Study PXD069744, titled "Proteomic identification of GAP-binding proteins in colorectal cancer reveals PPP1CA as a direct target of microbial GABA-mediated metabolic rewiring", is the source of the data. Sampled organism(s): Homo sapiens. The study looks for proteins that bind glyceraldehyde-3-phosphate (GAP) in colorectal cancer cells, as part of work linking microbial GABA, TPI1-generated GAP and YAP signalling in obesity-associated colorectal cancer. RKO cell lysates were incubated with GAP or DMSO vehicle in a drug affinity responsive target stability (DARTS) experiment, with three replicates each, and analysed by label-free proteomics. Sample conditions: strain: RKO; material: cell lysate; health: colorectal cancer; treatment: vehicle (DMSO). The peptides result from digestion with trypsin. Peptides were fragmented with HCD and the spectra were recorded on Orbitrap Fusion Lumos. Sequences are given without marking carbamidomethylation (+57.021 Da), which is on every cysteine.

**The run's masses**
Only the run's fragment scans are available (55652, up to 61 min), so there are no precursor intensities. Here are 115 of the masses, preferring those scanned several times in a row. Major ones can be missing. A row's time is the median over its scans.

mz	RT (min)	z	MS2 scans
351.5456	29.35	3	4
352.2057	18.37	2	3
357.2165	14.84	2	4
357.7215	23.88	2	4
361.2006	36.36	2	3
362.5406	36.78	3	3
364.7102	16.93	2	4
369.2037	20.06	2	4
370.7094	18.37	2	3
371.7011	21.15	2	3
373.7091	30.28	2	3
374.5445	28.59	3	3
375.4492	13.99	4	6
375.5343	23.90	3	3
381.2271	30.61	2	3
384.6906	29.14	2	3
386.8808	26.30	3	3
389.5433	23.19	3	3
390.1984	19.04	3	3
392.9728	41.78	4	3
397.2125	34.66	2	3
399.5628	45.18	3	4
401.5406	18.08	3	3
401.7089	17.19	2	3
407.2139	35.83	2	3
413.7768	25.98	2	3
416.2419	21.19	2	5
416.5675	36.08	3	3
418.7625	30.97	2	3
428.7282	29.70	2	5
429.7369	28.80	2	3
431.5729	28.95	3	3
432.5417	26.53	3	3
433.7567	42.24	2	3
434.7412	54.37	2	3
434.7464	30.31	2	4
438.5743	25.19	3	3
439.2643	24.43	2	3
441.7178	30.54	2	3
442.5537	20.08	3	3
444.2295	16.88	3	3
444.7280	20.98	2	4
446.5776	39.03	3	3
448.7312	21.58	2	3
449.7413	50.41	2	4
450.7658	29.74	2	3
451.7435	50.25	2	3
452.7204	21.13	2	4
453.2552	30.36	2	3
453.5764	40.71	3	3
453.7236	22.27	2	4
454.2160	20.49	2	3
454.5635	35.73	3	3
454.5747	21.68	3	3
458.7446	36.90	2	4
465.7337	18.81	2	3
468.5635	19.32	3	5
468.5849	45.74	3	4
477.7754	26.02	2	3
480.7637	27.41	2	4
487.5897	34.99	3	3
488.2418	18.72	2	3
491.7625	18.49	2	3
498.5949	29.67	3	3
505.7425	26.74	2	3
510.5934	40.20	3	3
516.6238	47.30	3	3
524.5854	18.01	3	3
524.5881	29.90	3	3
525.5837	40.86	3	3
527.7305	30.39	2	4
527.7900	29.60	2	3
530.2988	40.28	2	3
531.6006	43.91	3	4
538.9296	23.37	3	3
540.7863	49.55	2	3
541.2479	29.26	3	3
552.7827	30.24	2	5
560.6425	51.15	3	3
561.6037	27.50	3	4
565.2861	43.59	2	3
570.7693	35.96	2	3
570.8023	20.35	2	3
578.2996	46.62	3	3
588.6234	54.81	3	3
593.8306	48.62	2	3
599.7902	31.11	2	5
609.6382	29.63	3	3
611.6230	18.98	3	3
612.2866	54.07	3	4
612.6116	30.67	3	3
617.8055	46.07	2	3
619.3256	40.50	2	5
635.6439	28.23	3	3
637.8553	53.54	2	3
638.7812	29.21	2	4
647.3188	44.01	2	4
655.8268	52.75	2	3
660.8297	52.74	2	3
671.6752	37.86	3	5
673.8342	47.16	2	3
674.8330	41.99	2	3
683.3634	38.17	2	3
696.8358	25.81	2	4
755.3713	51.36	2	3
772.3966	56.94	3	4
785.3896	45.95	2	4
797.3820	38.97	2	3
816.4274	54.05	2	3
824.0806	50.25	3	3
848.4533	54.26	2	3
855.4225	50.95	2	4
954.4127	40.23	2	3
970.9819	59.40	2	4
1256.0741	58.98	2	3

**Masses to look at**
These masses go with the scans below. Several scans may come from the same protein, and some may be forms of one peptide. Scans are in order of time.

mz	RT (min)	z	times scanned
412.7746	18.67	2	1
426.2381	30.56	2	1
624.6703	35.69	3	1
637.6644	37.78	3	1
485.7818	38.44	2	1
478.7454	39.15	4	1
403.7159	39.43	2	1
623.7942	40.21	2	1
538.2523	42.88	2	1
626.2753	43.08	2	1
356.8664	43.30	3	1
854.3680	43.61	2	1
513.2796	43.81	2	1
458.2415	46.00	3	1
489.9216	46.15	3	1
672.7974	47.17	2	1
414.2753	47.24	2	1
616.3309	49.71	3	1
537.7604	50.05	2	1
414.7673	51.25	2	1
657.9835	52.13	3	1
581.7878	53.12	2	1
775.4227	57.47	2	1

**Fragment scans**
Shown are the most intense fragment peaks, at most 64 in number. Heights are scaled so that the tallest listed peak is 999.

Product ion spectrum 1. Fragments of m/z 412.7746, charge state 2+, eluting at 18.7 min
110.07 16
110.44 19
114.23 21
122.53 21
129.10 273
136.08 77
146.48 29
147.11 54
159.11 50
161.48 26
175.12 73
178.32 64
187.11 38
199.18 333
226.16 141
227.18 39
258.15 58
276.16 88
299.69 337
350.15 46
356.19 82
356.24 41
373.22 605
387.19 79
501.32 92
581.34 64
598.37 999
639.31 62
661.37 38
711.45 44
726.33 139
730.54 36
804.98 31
Match: ILPKPTR
Estimated probability: 0.85
Protein: Small ribosomal subunit protein eS7 (RPS7, P62081)
Ion assignments: [(598.37, "y5+"), (373.22, "y3+"), (299.69, "y5++"), (199.18, "a2+"), (226.16, "int PK"), (501.32, "y4+"), (356.19, "y3-NH3+"), (175.12, "y1+"), (581.34, "y5-NH3+"), (711.45, "y6+"), (356.24, "y6++"), (227.18, "b2+")]

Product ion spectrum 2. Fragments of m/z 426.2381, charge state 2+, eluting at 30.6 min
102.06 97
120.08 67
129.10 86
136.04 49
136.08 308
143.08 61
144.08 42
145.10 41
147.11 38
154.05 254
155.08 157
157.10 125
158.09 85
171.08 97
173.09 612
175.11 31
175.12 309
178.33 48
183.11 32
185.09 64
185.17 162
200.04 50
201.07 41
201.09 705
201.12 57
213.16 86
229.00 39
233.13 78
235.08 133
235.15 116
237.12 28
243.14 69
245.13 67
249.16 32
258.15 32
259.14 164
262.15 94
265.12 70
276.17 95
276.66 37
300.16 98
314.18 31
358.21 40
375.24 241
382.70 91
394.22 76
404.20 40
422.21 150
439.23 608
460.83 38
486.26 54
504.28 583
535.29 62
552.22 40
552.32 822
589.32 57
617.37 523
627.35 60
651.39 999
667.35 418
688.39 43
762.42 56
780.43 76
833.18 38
Match: AQ[+0.9840]VIYTR
Estimated probability: 0.99
Protein: Small ribosomal subunit protein eS25 (RPS25, P62851)
Ion assignments: [(651.39, "y5+"), (552.32, "y4+"), (201.09, "b2+"), (173.09, "a2+"), (439.23, "y3+"), (175.12, "y1+"), (136.08, "immonium Y"), (259.14, "y2-NH3+"), (185.17, "int VI-CO"), (422.21, "y3-NH3+"), (300.16, "b3+"), (276.17, "y2+"), (213.16, "int VI"), (158.09, "y1-NH3+"), (780.43, "y6+"), (265.12, "int YT"), (535.29, "y4-NH3+"), (762.42, "y6-H2O+"), (276.66, "y4++")]

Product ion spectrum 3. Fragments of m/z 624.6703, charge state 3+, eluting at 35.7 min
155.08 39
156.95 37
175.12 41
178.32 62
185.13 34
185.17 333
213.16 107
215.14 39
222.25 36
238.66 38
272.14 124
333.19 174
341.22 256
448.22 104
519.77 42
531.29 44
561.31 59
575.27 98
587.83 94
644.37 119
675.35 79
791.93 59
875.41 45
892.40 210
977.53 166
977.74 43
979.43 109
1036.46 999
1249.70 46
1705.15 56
Match: GLPVTRVIGSGCNLDSAR
Estimated probability: 0.99
Protein: L-lactate dehydrogenase C chain (LDHC, P07864)
Ion assignments: [(1036.46, "y10+"), (185.17, "int VI-CO"), (892.40, "y8+"), (333.19, "y3+"), (979.43, "y9+"), (213.16, "int VI"), (448.22, "y4+"), (575.27, "y11++"), (675.35, "y6+"), (561.31, "y5+"), (175.12, "y1+")]

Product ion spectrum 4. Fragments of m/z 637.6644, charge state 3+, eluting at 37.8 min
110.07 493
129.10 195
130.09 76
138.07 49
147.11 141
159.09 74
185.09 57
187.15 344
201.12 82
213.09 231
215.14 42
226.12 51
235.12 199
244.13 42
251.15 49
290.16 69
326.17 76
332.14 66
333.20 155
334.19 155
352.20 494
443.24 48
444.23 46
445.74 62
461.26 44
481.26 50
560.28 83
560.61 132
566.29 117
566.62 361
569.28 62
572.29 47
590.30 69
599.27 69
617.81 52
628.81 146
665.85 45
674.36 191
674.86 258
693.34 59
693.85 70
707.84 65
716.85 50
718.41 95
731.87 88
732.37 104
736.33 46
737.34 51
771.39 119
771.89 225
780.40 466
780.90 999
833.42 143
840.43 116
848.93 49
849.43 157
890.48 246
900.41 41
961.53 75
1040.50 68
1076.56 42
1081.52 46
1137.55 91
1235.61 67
Match: TLHPDLGTDKDKEQWK
Estimated probability: 0.99
Protein: L-lactate dehydrogenase A chain (LDHA, P00338)
Ion assignments: [(780.90, "b14-H2O++"), (352.20, "b3+"), (110.07, "immonium H"), (780.40, "y13++"), (187.15, "a2+"), (674.86, "y11++ isotope"), (213.09, "int PD"), (235.12, "int HP"), (129.10, "y1-H2O+"), (674.36, "y11++"), (333.20, "y2+"), (334.19, "b3-H2O+"), (833.42, "y6+"), (147.11, "y1+"), (771.39, "y13-H2O++"), (566.29, "y14+++"), (732.37, "y12++ isotope"), (731.87, "y12++"), (130.09, "y1-NH3+"), (326.17, "int PDL"), (961.53, "y7+"), (159.09, "immonium W"), (599.27, "int PDLGTD"), (590.30, "y4+"), (185.09, "int PD-CO"), (617.81, "y10++"), (481.26, "y7++"), (251.15, "int LH"), (848.93, "y14++"), (572.29, "y4-H2O+"), (444.23, "y3-NH3+"), (461.26, "y3+"), (215.14, "b2+"), (244.13, "int DK")]

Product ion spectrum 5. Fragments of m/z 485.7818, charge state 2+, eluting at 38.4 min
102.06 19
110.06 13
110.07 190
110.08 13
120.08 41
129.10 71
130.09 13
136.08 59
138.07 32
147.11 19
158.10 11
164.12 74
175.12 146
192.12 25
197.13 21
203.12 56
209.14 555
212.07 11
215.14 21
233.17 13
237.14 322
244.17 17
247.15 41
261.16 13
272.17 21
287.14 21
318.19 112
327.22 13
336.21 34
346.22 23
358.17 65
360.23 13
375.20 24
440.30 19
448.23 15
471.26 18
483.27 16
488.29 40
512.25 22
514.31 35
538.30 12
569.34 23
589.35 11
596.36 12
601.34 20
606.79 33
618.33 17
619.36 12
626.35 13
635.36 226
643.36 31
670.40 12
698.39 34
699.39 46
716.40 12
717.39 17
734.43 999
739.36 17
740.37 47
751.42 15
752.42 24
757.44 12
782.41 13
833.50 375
Match: HVVFIAQ[+0.9840]R
Estimated probability: 0.99
Protein: Small ribosomal subunit protein eS7 (RPS7, P62081)
Ion assignments: [(734.43, "y6+"), (209.14, "a2+"), (833.50, "y7+"), (237.14, "b2+"), (635.36, "y5+"), (110.07, "immonium H"), (175.12, "y1+"), (318.19, "b3-H2O+"), (358.17, "y3-NH3+"), (247.15, "int VF"), (120.08, "immonium F"), (488.29, "y4+"), (336.21, "b3+"), (375.20, "y3+"), (346.22, "int VVF"), (287.14, "y2-NH3+"), (471.26, "y4-NH3+"), (618.33, "y5-NH3+"), (483.27, "b4+"), (233.17, "int FI-CO"), (360.23, "int VFI"), (261.16, "int FI"), (596.36, "b5+")]

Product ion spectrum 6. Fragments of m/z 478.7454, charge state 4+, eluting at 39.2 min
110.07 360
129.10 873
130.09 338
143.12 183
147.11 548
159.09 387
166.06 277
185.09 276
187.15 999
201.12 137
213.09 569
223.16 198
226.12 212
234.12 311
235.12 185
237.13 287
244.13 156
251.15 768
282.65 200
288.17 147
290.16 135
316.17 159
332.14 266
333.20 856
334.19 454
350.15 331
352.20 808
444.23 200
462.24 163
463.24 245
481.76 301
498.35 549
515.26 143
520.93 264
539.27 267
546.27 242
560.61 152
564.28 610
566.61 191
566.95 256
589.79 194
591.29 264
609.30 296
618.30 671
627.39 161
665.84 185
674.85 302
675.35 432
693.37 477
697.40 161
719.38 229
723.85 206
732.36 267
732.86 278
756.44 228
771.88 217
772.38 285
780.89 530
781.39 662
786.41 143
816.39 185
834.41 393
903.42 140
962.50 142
Relative to scan 4, the neutral mass is about 0.98 Da heavier. The peaks in common include that scan's b3+, y1+ and y2+. Moved by the same mass, divided by the ion's charge: that scan's y3+ to 462.24, y4+ to 591.29, y6+ to 834.41, y7+ to 962.50, y7++ to 481.76.
Match: TLHPDLGTDKDKEQ[+0.9840]WK
Estimated probability: 0.99
Protein: L-lactate dehydrogenase A chain (LDHA, P00338)
Ion assignments: [(187.15, "a2+"), (129.10, "y1-H2O+"), (333.20, "y2+"), (352.20, "b3+"), (251.15, "int LH"), (618.30, "y10++"), (781.39, "b14-H2O++"), (564.28, "b5+"), (213.09, "int PD"), (147.11, "y1+"), (780.89, "y13++"), (334.19, "b3-H2O+"), (675.35, "y11++ isotope"), (834.41, "y6+"), (159.09, "immonium W"), (110.07, "immonium H"), (130.09, "y1-NH3+"), (350.15, "int HPD"), (674.85, "y11++"), (481.76, "y7++"), (609.30, "y10-H2O++"), (772.38, "y13-H2O++ isotope"), (732.86, "y12++ isotope"), (185.09, "int PD-CO"), (732.36, "y12++"), (539.27, "y8++"), (520.93, "y13+++"), (591.29, "y4+"), (566.95, "y14+++ isotope"), (463.24, "int LHPD"), (546.27, "b5-H2O+"), (719.38, "y5+"), (771.88, "y13-H2O++"), (723.85, "y12-NH3++"), (444.23, "y3-H2O+"), (282.65, "b5++"), (223.16, "int LH-CO"), (589.79, "y9++"), (566.61, "y14+++"), (816.39, "y6-H2O+"), (665.84, "y11-H2O++"), (235.12, "int HP"), (462.24, "y3+"), (316.17, "y2-NH3+"), (244.13, "int DK"), (962.50, "y7+")]

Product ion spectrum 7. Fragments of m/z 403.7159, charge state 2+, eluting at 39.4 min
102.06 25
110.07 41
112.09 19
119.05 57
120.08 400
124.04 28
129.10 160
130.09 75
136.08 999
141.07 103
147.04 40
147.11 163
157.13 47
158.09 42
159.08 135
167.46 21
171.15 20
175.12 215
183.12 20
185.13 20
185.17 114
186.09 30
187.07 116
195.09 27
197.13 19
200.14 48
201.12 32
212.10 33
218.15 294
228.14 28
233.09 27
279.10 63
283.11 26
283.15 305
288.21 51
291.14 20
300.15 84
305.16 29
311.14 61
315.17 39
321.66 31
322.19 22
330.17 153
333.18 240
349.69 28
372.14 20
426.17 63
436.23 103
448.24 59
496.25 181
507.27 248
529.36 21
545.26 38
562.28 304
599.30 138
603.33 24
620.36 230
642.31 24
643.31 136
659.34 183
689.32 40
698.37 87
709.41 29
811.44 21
Match: GELANFR
Estimated probability: 0.98
Protein: Brefeldin A-inhibited guanine nucleotide-exchange protein 1 (ARFGEF1, Q9Y6D6) (or a close relative)
Ion assignments: [(120.08, "immonium F"), (507.27, "y4+"), (620.36, "y5+"), (175.12, "y1+"), (159.08, "a2+"), (187.07, "b2+"), (436.23, "y3+"), (300.15, "b3+"), (158.09, "y1-NH3+"), (305.16, "y2-NH3+"), (102.06, "immonium E"), (603.33, "y5-NH3+"), (322.19, "y2+"), (112.09, "immonium R-NH3")]

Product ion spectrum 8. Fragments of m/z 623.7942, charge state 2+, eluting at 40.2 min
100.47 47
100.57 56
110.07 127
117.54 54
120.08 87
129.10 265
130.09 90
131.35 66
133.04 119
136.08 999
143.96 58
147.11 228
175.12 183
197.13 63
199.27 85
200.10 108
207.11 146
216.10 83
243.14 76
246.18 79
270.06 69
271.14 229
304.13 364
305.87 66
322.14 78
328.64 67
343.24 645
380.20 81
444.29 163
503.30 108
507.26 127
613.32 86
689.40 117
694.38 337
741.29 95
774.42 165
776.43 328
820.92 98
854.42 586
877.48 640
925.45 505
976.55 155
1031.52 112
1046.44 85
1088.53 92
Match: GTYACSYTPVK
Estimated probability: 0.99
Protein: Filamin-B (FLNB, O75369)
Ion assignments: [(136.08, "immonium Y"), (343.24, "y3+"), (854.42, "y7+"), (925.45, "y8+"), (304.13, "b3-H2O+"), (694.38, "y6+"), (129.10, "y1-H2O+"), (147.11, "y1+"), (444.29, "y4+"), (133.04, "immonium C(cam)"), (1088.53, "y9+"), (130.09, "y1-NH3+"), (246.18, "y2+"), (322.14, "b3+"), (197.13, "int PV")]

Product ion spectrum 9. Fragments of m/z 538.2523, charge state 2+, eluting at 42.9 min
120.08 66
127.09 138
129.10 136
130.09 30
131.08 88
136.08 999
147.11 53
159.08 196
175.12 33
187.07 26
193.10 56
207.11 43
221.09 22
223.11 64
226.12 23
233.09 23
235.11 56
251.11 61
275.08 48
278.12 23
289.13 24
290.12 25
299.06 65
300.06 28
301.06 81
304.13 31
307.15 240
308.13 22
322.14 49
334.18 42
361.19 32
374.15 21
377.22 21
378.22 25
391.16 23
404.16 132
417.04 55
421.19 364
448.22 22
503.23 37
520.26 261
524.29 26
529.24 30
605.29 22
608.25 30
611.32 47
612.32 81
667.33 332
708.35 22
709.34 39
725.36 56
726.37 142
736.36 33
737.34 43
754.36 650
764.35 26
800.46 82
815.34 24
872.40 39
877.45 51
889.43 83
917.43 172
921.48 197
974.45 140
Match: TGYSFVNCK
Estimated probability: 0.99
Protein: Elongation factor Ts, mitochondrial (TSFM, P43897)
Ion assignments: [(136.08, "immonium Y"), (754.36, "y6+"), (421.19, "y3+"), (667.33, "y5+"), (520.26, "y4+"), (307.15, "y2+"), (159.08, "b2+"), (917.43, "y7+"), (974.45, "y8+"), (129.10, "y1-H2O+"), (404.16, "y3-NH3+"), (131.08, "a2+"), (120.08, "immonium F"), (223.11, "int YS-CO"), (251.11, "int YS"), (235.11, "int SF"), (193.10, "int GY-CO"), (147.11, "y1+"), (322.14, "b3+"), (275.08, "int NC"), (207.11, "int SF-CO"), (737.34, "y6-NH3+"), (334.18, "int SFV"), (503.23, "y4-NH3+"), (736.36, "y6-H2O+"), (361.19, "int FVN"), (304.13, "b3-H2O+"), (529.24, "precursor-H2O++"), (130.09, "y1-NH3+"), (290.12, "y2-NH3+"), (289.13, "y2-H2O+"), (233.09, "int YS-H2O"), (391.16, "b4-H2O+"), (448.22, "int SFVN"), (221.09, "int GY"), (308.13, "int GYS"), (374.15, "int VNC")]

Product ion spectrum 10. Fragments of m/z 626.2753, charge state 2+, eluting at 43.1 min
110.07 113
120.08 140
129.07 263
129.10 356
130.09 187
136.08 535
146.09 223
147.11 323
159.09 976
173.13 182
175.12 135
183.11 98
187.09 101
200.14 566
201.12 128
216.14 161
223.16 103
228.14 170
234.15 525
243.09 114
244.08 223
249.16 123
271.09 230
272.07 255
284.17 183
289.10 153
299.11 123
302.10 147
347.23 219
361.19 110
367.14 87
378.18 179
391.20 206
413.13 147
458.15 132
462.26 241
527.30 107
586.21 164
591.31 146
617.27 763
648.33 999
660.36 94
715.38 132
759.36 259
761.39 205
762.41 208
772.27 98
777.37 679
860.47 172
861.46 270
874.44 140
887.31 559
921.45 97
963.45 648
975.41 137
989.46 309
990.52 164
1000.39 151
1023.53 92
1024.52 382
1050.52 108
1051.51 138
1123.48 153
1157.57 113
Match: QCWEGEDLSK
Estimated probability: 0.99
Protein: Interleukin-13 receptor subunit alpha-2 (IL13RA2, Q14627)
Ion assignments: [(648.33, "y6+"), (159.09, "immonium W"), (617.27, "precursor-H2O++"), (777.37, "y7+"), (963.45, "y8+"), (887.31, "b7-H2O+"), (234.15, "y2+"), (129.10, "y1-H2O+"), (147.11, "y1+"), (759.36, "y7-H2O+"), (272.07, "b2-NH3+"), (462.26, "y4+"), (271.09, "b2-H2O+"), (347.23, "y3+"), (130.09, "y1-NH3+"), (173.13, "int LS-CO"), (586.21, "b4-H2O+"), (216.14, "y2-H2O+"), (289.10, "b2+"), (1123.48, "y9+"), (1000.39, "b8-H2O+"), (302.10, "int GED"), (591.31, "y5+"), (458.15, "b3-NH3+"), (201.12, "int LS"), (183.11, "int LS-H2O")]

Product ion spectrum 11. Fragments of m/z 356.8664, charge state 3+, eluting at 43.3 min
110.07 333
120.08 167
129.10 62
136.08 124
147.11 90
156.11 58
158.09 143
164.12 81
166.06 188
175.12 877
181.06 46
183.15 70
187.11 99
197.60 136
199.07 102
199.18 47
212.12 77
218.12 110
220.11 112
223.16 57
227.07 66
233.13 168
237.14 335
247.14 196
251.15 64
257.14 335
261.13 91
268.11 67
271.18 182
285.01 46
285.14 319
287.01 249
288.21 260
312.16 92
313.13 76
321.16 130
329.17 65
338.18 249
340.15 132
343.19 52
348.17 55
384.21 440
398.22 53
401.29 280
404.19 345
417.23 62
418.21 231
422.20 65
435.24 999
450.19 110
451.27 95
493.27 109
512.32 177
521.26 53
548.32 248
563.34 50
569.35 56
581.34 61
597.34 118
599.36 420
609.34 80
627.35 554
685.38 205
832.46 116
Match: VHFHLPYR
Estimated probability: 0.99
Protein: Zinc finger CCCH-type antiviral protein 1 (ZC3HAV1, Q7Z2W4) (or a close relative)
Ion assignments: [(435.24, "y3+"), (175.12, "y1+"), (384.21, "b3+"), (237.14, "b2+"), (257.14, "int HF-CO"), (110.07, "immonium H"), (285.14, "int HF"), (338.18, "y2+"), (548.32, "y4+"), (418.21, "y3-NH3+"), (685.38, "y5+"), (233.13, "int PY-CO"), (120.08, "immonium F"), (158.09, "y1-NH3+"), (321.16, "y2-NH3+"), (136.08, "immonium Y"), (832.46, "y6+"), (218.12, "y3++"), (493.27, "a4+"), (261.13, "int PY"), (422.20, "int HFH"), (251.15, "int HL"), (417.23, "y3-H2O+"), (223.16, "int HL-CO"), (398.22, "int FHL"), (521.26, "b4+"), (343.19, "y5++")]

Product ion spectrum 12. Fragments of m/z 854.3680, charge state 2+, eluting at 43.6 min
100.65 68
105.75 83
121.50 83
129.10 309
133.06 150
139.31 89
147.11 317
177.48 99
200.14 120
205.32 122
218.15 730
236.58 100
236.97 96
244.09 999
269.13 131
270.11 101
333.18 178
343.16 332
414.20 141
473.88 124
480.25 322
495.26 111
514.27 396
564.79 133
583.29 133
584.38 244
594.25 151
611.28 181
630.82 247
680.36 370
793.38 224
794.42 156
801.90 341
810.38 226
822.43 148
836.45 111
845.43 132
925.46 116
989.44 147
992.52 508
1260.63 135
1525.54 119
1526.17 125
Match: unidentified

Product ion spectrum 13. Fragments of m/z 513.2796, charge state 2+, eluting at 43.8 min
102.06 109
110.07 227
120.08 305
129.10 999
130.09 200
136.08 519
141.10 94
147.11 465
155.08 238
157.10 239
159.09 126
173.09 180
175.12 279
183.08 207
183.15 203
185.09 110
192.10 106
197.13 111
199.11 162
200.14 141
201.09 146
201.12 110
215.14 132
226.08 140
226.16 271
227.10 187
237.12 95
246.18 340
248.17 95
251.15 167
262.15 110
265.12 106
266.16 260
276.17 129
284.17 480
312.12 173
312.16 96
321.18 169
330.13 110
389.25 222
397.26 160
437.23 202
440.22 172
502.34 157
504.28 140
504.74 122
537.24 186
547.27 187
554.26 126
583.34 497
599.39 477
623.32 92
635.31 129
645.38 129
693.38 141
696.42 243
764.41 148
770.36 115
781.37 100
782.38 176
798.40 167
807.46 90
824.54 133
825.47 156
Match: Q[+0.9840]AEIWLHK
Estimated probability: 0.99
Protein: Elongation factor Ts, mitochondrial (TSFM, P43897)
Ion assignments: [(129.10, "y1-H2O+"), (583.34, "y4+"), (284.17, "y2+"), (147.11, "y1+"), (266.16, "y2-H2O+"), (696.42, "y5+"), (110.07, "immonium H"), (183.08, "b2-H2O+"), (437.23, "int WLH"), (130.09, "y1-NH3+"), (173.09, "a2+"), (312.12, "b3-H2O+"), (440.22, "b7++"), (397.26, "y3+"), (825.47, "y6+"), (201.09, "b2+"), (504.28, "precursor-H2O++"), (159.09, "immonium W"), (330.13, "b3+"), (102.06, "a1+"), (807.46, "y6-H2O+")]

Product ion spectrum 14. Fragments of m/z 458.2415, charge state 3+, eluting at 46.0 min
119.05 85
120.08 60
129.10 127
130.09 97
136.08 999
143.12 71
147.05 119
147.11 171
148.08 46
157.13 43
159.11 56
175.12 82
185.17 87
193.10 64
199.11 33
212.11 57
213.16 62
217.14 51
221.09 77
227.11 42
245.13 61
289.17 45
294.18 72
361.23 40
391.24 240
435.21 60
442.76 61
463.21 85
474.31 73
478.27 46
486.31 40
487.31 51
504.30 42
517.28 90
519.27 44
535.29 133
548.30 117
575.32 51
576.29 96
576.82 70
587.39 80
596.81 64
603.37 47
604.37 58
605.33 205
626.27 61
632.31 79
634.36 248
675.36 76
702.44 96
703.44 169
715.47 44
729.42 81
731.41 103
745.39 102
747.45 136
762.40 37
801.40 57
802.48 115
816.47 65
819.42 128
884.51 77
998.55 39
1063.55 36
Match: YGGPNHIVGSPFK
Estimated probability: 0.99
Protein: Filamin-B (FLNB, O75369)
Ion assignments: [(136.08, "immonium Y"), (634.36, "y6+"), (391.24, "y3+"), (605.33, "y12++"), (147.11, "y1+"), (747.45, "y7+"), (535.29, "y5+"), (129.10, "y1-H2O+"), (548.30, "y10++"), (130.09, "y1-NH3+"), (517.28, "y5-H2O+"), (185.17, "int IV-CO"), (221.09, "b2+"), (884.51, "y8+"), (294.18, "y2+"), (576.82, "y11++"), (596.81, "y12-NH3++"), (193.10, "a2+"), (213.16, "int IV"), (626.27, "b6+"), (442.76, "y8++"), (245.13, "int PF"), (120.08, "immonium F"), (212.11, "int PN"), (217.14, "int PF-CO"), (478.27, "y4+"), (998.55, "y9+")]

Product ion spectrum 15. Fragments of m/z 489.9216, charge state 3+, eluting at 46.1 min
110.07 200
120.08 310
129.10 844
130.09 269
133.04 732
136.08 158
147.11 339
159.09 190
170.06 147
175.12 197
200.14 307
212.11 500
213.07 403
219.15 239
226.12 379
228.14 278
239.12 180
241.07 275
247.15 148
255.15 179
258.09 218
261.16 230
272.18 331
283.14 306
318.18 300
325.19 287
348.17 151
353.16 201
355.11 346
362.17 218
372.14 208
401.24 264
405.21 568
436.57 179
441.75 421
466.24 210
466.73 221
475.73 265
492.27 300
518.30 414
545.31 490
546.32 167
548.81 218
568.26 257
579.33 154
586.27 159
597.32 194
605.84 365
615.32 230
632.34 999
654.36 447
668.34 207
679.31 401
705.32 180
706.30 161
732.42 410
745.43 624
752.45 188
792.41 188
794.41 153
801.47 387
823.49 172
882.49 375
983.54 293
Match: CPNLTHLNLSGNK
Estimated probability: 0.99
Protein: Acidic leucine-rich nuclear phosphoprotein 32 family member A (ANP32A, P39687)
Ion assignments: [(632.34, "y6+"), (129.10, "y1-H2O+"), (133.04, "a1+"), (745.43, "y7+"), (405.21, "y4+"), (212.11, "int PN"), (654.36, "y12++"), (441.75, "y8++"), (518.30, "y5+"), (882.49, "y8+"), (605.84, "y11++"), (355.11, "b3-NH3+"), (147.11, "y1+"), (200.14, "int NL-CO"), (492.27, "y9++"), (318.18, "y3+"), (983.54, "y9+"), (325.19, "int PNL"), (228.14, "int NL"), (130.09, "y1-NH3+"), (475.73, "b8++"), (568.26, "b5-H2O+"), (615.32, "y6-NH3+"), (261.16, "y2+"), (466.73, "b8-H2O++"), (362.17, "b6++"), (258.09, "b2+"), (548.81, "y10++"), (466.24, "int NLTH"), (372.14, "b3+"), (353.16, "b6-H2O++"), (110.07, "immonium H"), (597.32, "y11-NH3++"), (705.32, "b6-H2O+"), (239.12, "int TH"), (436.57, "y12+++"), (706.30, "b6-NH3+"), (586.27, "b5+")]

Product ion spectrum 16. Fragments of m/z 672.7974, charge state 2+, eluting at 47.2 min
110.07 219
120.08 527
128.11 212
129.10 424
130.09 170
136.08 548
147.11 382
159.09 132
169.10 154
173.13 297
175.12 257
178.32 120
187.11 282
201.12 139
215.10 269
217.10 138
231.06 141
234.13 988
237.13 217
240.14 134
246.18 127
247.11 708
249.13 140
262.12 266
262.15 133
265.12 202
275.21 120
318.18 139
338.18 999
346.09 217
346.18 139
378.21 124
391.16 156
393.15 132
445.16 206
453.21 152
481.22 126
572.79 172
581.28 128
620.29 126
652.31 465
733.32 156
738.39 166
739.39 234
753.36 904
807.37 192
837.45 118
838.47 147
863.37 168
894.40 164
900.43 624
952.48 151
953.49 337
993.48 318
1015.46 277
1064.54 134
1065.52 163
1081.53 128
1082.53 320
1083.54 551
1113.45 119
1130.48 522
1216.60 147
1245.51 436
Match: VDDDFTAQDYR
Estimated probability: 0.99
Protein: Cytokine receptor-like factor 3 (CRLF3, Q8IUI8)
Ion assignments: [(338.18, "y2+"), (753.36, "y6+"), (900.43, "y7+"), (136.08, "immonium Y"), (120.08, "immonium F"), (1130.48, "y9+"), (652.31, "y5+"), (1245.51, "y10+"), (187.11, "a2+"), (1015.46, "y8+"), (215.10, "b2+"), (175.12, "y1+"), (346.09, "int DDD"), (445.16, "b4+"), (453.21, "y3+"), (581.28, "y4+"), (1113.45, "y9-NH3+")]

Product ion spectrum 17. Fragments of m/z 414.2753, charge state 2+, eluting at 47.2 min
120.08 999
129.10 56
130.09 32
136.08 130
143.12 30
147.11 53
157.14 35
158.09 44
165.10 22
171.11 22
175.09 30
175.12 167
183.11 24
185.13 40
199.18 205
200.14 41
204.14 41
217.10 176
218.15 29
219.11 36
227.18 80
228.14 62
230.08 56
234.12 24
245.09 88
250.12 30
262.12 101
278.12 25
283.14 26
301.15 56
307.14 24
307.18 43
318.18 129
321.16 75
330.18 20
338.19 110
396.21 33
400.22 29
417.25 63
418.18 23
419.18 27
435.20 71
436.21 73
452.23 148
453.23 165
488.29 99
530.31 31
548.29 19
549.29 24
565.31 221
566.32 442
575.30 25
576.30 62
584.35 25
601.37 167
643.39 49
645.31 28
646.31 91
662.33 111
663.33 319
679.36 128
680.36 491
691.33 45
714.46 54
Match: ILLAVNGK
Estimated probability: 0.99
Protein: Membrane-associated progesterone receptor component 2 (PGRMC2, O15173)
Ion assignments: [(199.18, "a2+"), (601.37, "y6+"), (318.18, "y3+"), (488.29, "y5+"), (227.18, "b2+"), (417.25, "y4+"), (301.15, "y3-NH3+"), (129.10, "y1-H2O+"), (714.46, "y7+"), (147.11, "y1+"), (204.14, "y2+"), (130.09, "y1-NH3+"), (400.22, "y4-NH3+"), (584.35, "y6-NH3+")]

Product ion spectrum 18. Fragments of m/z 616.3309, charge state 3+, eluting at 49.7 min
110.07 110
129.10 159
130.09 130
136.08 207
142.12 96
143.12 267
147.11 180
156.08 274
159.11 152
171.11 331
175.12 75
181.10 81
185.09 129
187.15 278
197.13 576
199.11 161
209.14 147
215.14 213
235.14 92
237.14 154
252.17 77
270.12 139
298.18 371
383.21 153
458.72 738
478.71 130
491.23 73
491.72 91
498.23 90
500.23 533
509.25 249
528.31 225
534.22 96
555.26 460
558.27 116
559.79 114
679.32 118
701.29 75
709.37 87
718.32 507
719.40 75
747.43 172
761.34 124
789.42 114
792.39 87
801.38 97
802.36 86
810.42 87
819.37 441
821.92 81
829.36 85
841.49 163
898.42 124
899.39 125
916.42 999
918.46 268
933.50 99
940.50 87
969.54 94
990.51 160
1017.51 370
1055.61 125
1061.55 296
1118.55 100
Match: TTAHFPHPPQCTLLVK
Estimated probability: 0.60
Protein: ER membrane protein complex subunit 1 (EMC1, Q8N766), if the peptide is right
Ion assignments: [(528.31, "y9++"), (147.11, "y1+"), (129.10, "y1-H2O+"), (130.09, "y1-NH3+"), (185.09, "b2-H2O+"), (1055.61, "y9+"), (679.32, "b12-H2O++"), (558.27, "b5+"), (110.07, "immonium H"), (792.39, "b7+")]

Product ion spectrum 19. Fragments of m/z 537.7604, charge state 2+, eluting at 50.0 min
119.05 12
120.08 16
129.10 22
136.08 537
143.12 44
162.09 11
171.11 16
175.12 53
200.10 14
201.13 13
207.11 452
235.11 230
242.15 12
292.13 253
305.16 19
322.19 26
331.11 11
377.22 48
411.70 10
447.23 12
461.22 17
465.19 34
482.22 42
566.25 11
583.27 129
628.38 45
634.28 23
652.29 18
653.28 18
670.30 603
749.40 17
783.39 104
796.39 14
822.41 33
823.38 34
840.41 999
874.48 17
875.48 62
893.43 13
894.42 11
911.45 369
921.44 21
Match: YAGLSTCFR
Estimated probability: 0.99
Protein: Serine--tRNA ligase, cytoplasmic (SARS1, P49591)
Ion assignments: [(840.41, "y7+"), (670.30, "y5+"), (136.08, "immonium Y"), (207.11, "a2+"), (911.45, "y8+"), (292.13, "b3+"), (235.11, "b2+"), (583.27, "y4+"), (783.39, "y6+"), (175.12, "y1+"), (143.12, "int GL-CO"), (482.22, "y3+"), (465.19, "y3-NH3+"), (823.38, "y7-NH3+"), (822.41, "y7-H2O+"), (322.19, "y2+"), (305.16, "y2-NH3+"), (653.28, "y5-NH3+"), (652.29, "y5-H2O+"), (120.08, "immonium F"), (171.11, "int GL"), (201.13, "int LS"), (893.43, "y8-H2O+"), (242.15, "int AGL"), (447.23, "y8-H2O++"), (894.42, "y8-NH3+"), (566.25, "y4-NH3+"), (411.70, "y7-H2O++")]

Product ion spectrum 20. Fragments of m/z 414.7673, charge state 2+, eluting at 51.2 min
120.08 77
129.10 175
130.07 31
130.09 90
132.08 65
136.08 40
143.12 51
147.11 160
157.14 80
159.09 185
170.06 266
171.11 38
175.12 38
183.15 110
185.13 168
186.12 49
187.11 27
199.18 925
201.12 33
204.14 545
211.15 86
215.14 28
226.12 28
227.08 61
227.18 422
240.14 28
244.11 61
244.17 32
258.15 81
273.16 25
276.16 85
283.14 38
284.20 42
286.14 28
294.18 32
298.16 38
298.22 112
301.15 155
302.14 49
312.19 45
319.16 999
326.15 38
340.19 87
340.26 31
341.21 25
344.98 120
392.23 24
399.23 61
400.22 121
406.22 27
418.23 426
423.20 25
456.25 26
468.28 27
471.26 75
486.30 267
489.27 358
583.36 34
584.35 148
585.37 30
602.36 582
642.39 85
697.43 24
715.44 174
Compared with scan 17, the neutral mass is about 0.98 Da heavier. The peaks in common include that scan's b2+, y1+ and y2+. Shifted by that mass: that scan's y3+ to 319.16, y4+ to 418.23, y5+ to 489.27, y6+ to 602.36, y7+ to 715.44.
Match: ILLAVN[+0.9840]GK
Estimated probability: 0.99
Protein: Membrane-associated progesterone receptor component 2 (PGRMC2, O15173)
Ion assignments: [(319.16, "y3+"), (199.18, "a2+"), (602.36, "y6+"), (204.14, "y2+"), (418.23, "y4+"), (227.18, "b2+"), (489.27, "y5+"), (129.10, "y1-H2O+"), (715.44, "y7+"), (185.13, "int LA"), (147.11, "y1+"), (301.15, "y3-H2O+"), (400.22, "y4-H2O+"), (298.22, "int LLA"), (130.09, "y1-NH3+"), (157.14, "int LA-CO"), (399.23, "int LAVN[+0.9840]"), (143.12, "int AV-CO"), (302.14, "y3-NH3+"), (186.12, "y2-H2O+"), (284.20, "int LAV"), (171.11, "int AV"), (340.26, "b3+"), (286.14, "int AVN[+0.9840]"), (187.11, "y2-NH3+")]

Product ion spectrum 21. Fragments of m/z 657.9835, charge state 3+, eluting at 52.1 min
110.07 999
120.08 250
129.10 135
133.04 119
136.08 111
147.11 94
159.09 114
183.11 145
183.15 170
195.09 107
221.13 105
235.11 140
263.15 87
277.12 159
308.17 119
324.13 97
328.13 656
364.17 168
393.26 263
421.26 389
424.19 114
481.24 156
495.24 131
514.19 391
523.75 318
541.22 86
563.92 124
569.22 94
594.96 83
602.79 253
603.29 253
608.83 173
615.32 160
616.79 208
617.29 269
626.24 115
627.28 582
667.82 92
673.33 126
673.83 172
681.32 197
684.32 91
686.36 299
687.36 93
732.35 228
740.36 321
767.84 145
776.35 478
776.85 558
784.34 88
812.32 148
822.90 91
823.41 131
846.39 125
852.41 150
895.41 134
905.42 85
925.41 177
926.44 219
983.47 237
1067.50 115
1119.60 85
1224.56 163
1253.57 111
Match: LGVHPTSCHGWIIGEHGD
Estimated probability: 0.90
Protein: L-lactate dehydrogenase C chain (LDHC, P07864)
Ion assignments: [(110.07, "immonium H"), (328.13, "y3+"), (627.28, "y6+"), (514.19, "y5+"), (740.36, "y7+"), (523.75, "b10++"), (617.29, "b11++ isotope"), (983.47, "y9+"), (926.44, "y8+"), (616.79, "b11++"), (673.83, "b12++ isotope"), (852.41, "b8+"), (823.41, "b15++ isotope"), (495.24, "b9++"), (673.33, "b12++"), (133.04, "immonium C(cam)"), (159.09, "immonium W"), (324.13, "int GEH"), (822.90, "b15++")]

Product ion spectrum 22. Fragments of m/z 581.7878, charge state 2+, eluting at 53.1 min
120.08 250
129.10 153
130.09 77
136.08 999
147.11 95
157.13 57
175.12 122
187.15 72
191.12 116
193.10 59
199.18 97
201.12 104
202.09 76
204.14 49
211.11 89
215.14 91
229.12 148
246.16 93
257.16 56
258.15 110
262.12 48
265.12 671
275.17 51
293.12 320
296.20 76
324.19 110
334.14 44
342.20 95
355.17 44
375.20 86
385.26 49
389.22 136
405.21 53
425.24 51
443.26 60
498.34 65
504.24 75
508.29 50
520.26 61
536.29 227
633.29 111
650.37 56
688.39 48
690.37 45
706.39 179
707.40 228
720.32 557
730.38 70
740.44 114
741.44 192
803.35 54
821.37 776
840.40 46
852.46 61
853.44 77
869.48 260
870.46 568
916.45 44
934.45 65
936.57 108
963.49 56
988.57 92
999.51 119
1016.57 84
Match: [+27.9949]-VTLTSEEEAR
Estimated probability: 0.85
Protein: L-lactate dehydrogenase A chain (LDHA, P00338)
Ion assignments: [(821.37, "y7+"), (720.32, "y6+"), (229.12, "b2+"), (175.12, "y1+"), (633.29, "y5+"), (324.19, "b3-H2O+"), (201.12, "a2+"), (342.20, "b3+"), (246.16, "y2+"), (211.11, "b2-H2O+"), (375.20, "y3+"), (504.24, "y4+"), (934.45, "y8+"), (443.26, "b4+"), (803.35, "y7-H2O+"), (425.24, "b4-H2O+"), (916.45, "y8-H2O+")]

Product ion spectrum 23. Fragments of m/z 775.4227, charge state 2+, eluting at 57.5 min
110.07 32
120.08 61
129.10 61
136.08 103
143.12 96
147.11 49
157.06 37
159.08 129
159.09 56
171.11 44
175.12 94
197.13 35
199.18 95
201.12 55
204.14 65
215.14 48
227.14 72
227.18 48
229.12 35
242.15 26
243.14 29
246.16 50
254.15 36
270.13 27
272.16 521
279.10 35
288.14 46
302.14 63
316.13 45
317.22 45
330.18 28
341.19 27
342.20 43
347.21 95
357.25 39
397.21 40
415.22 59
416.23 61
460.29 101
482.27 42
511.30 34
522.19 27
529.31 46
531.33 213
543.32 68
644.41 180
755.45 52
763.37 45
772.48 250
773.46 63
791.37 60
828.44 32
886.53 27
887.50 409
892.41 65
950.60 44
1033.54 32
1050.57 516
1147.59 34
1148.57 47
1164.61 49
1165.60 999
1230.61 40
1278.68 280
Match: TGLIDYN[+0.9840]QLALTAR
Estimated probability: 0.85
Other candidates: TGLIDYNQ[+0.9840]LALTAR, probability 0.15
Positional isomers that this scan does not fully resolve.
Protein: Serine hydroxymethyltransferase, mitochondrial (SHMT2, P34897)
Ion assignments (top candidate): [(1165.60, "y10+"), (272.16, "b3+"), (1050.57, "y9+"), (887.50, "y8+"), (1278.68, "y11+"), (772.48, "y7+"), (531.33, "y5+"), (644.41, "y6+"), (159.08, "b2+"), (136.08, "immonium Y"), (460.29, "y4+"), (143.12, "int GL-CO"), (199.18, "int LI-CO"), (347.21, "y3+"), (175.12, "y1+"), (201.12, "int ID-CO"), (755.45, "y7-NH3+"), (246.16, "y2+"), (215.14, "int LT"), (227.18, "int LI"), (1148.57, "y10-NH3+"), (171.11, "int GL"), (342.20, "int LID"), (482.27, "b5-H2O+"), (254.15, "b3-H2O+"), (197.13, "int LT-H2O"), (229.12, "int ID"), (279.10, "int DY"), (1147.59, "y10-H2O+"), (1033.54, "y9-NH3+"), (330.18, "y3-NH3+"), (522.19, "int DYN[+0.9840]Q"), (242.15, "int QL")]

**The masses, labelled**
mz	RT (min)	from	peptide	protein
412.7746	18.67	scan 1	ILPKPTR	RPS7
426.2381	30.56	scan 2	AQ[+0.9840]VIYTR	RPS25
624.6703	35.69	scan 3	GLPVTRVIGSGCNLDSAR	LDHC
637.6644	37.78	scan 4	TLHPDLGTDKDKEQWK	LDHA
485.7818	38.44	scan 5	HVVFIAQ[+0.9840]R	RPS7
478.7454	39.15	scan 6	TLHPDLGTDKDKEQ[+0.9840]WK	LDHA
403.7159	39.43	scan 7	GELANFR	ARFGEF1 (or a close relative)
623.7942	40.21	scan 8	GTYACSYTPVK	FLNB
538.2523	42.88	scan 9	TGYSFVNCK	TSFM
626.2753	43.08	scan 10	QCWEGEDLSK	IL13RA2
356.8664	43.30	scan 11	VHFHLPYR	ZC3HAV1 (or a close relative)
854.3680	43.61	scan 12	unknown	-
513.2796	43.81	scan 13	Q[+0.9840]AEIWLHK	TSFM
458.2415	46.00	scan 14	YGGPNHIVGSPFK	FLNB
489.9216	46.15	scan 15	CPNLTHLNLSGNK	ANP32A
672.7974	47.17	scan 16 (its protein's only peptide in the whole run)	VDDDFTAQDYR	CRLF3 (rests on one peptide)
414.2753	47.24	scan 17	ILLAVNGK	PGRMC2
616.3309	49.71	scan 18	TTAHFPHPPQCTLLVK (uncertain)	EMC1, if the peptide is right
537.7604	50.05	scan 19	YAGLSTCFR	SARS1
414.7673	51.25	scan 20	ILLAVN[+0.9840]GK	PGRMC2
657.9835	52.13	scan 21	LGVHPTSCHGWIIGEHGD	LDHC
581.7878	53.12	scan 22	[+27.9949]-VTLTSEEEAR	LDHA
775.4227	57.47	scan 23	TGLIDYN[+0.9840]QLALTAR (site uncertain)	SHMT2

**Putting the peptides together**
- Scans 1 and 5: 2 peptides of Small ribosomal subunit protein eS7 (RPS7, P62081). These scans cover residues 91-98 and 100-106 of its 194 residues.
- Scans 3 and 21: 2 peptides of L-lactate dehydrogenase C chain (LDHC, P07864). These scans cover residues 152-169 and 178-195 of its 332 residues.
- Scans 4, 6 and 22: 2 peptides of L-lactate dehydrogenase A chain (LDHA, P00338). These scans cover residues 213-228 and 306-315 of its 332 residues.
- Scans 8 and 14: 2 peptides of Filamin-B (FLNB, O75369). These scans cover residues 702-712 and 2456-2468 of its 2602 residues.
- Scans 9 and 13: 2 peptides of Elongation factor Ts, mitochondrial (TSFM, P43897). These scans cover residues 57-65 and 77-84 of its 325 residues.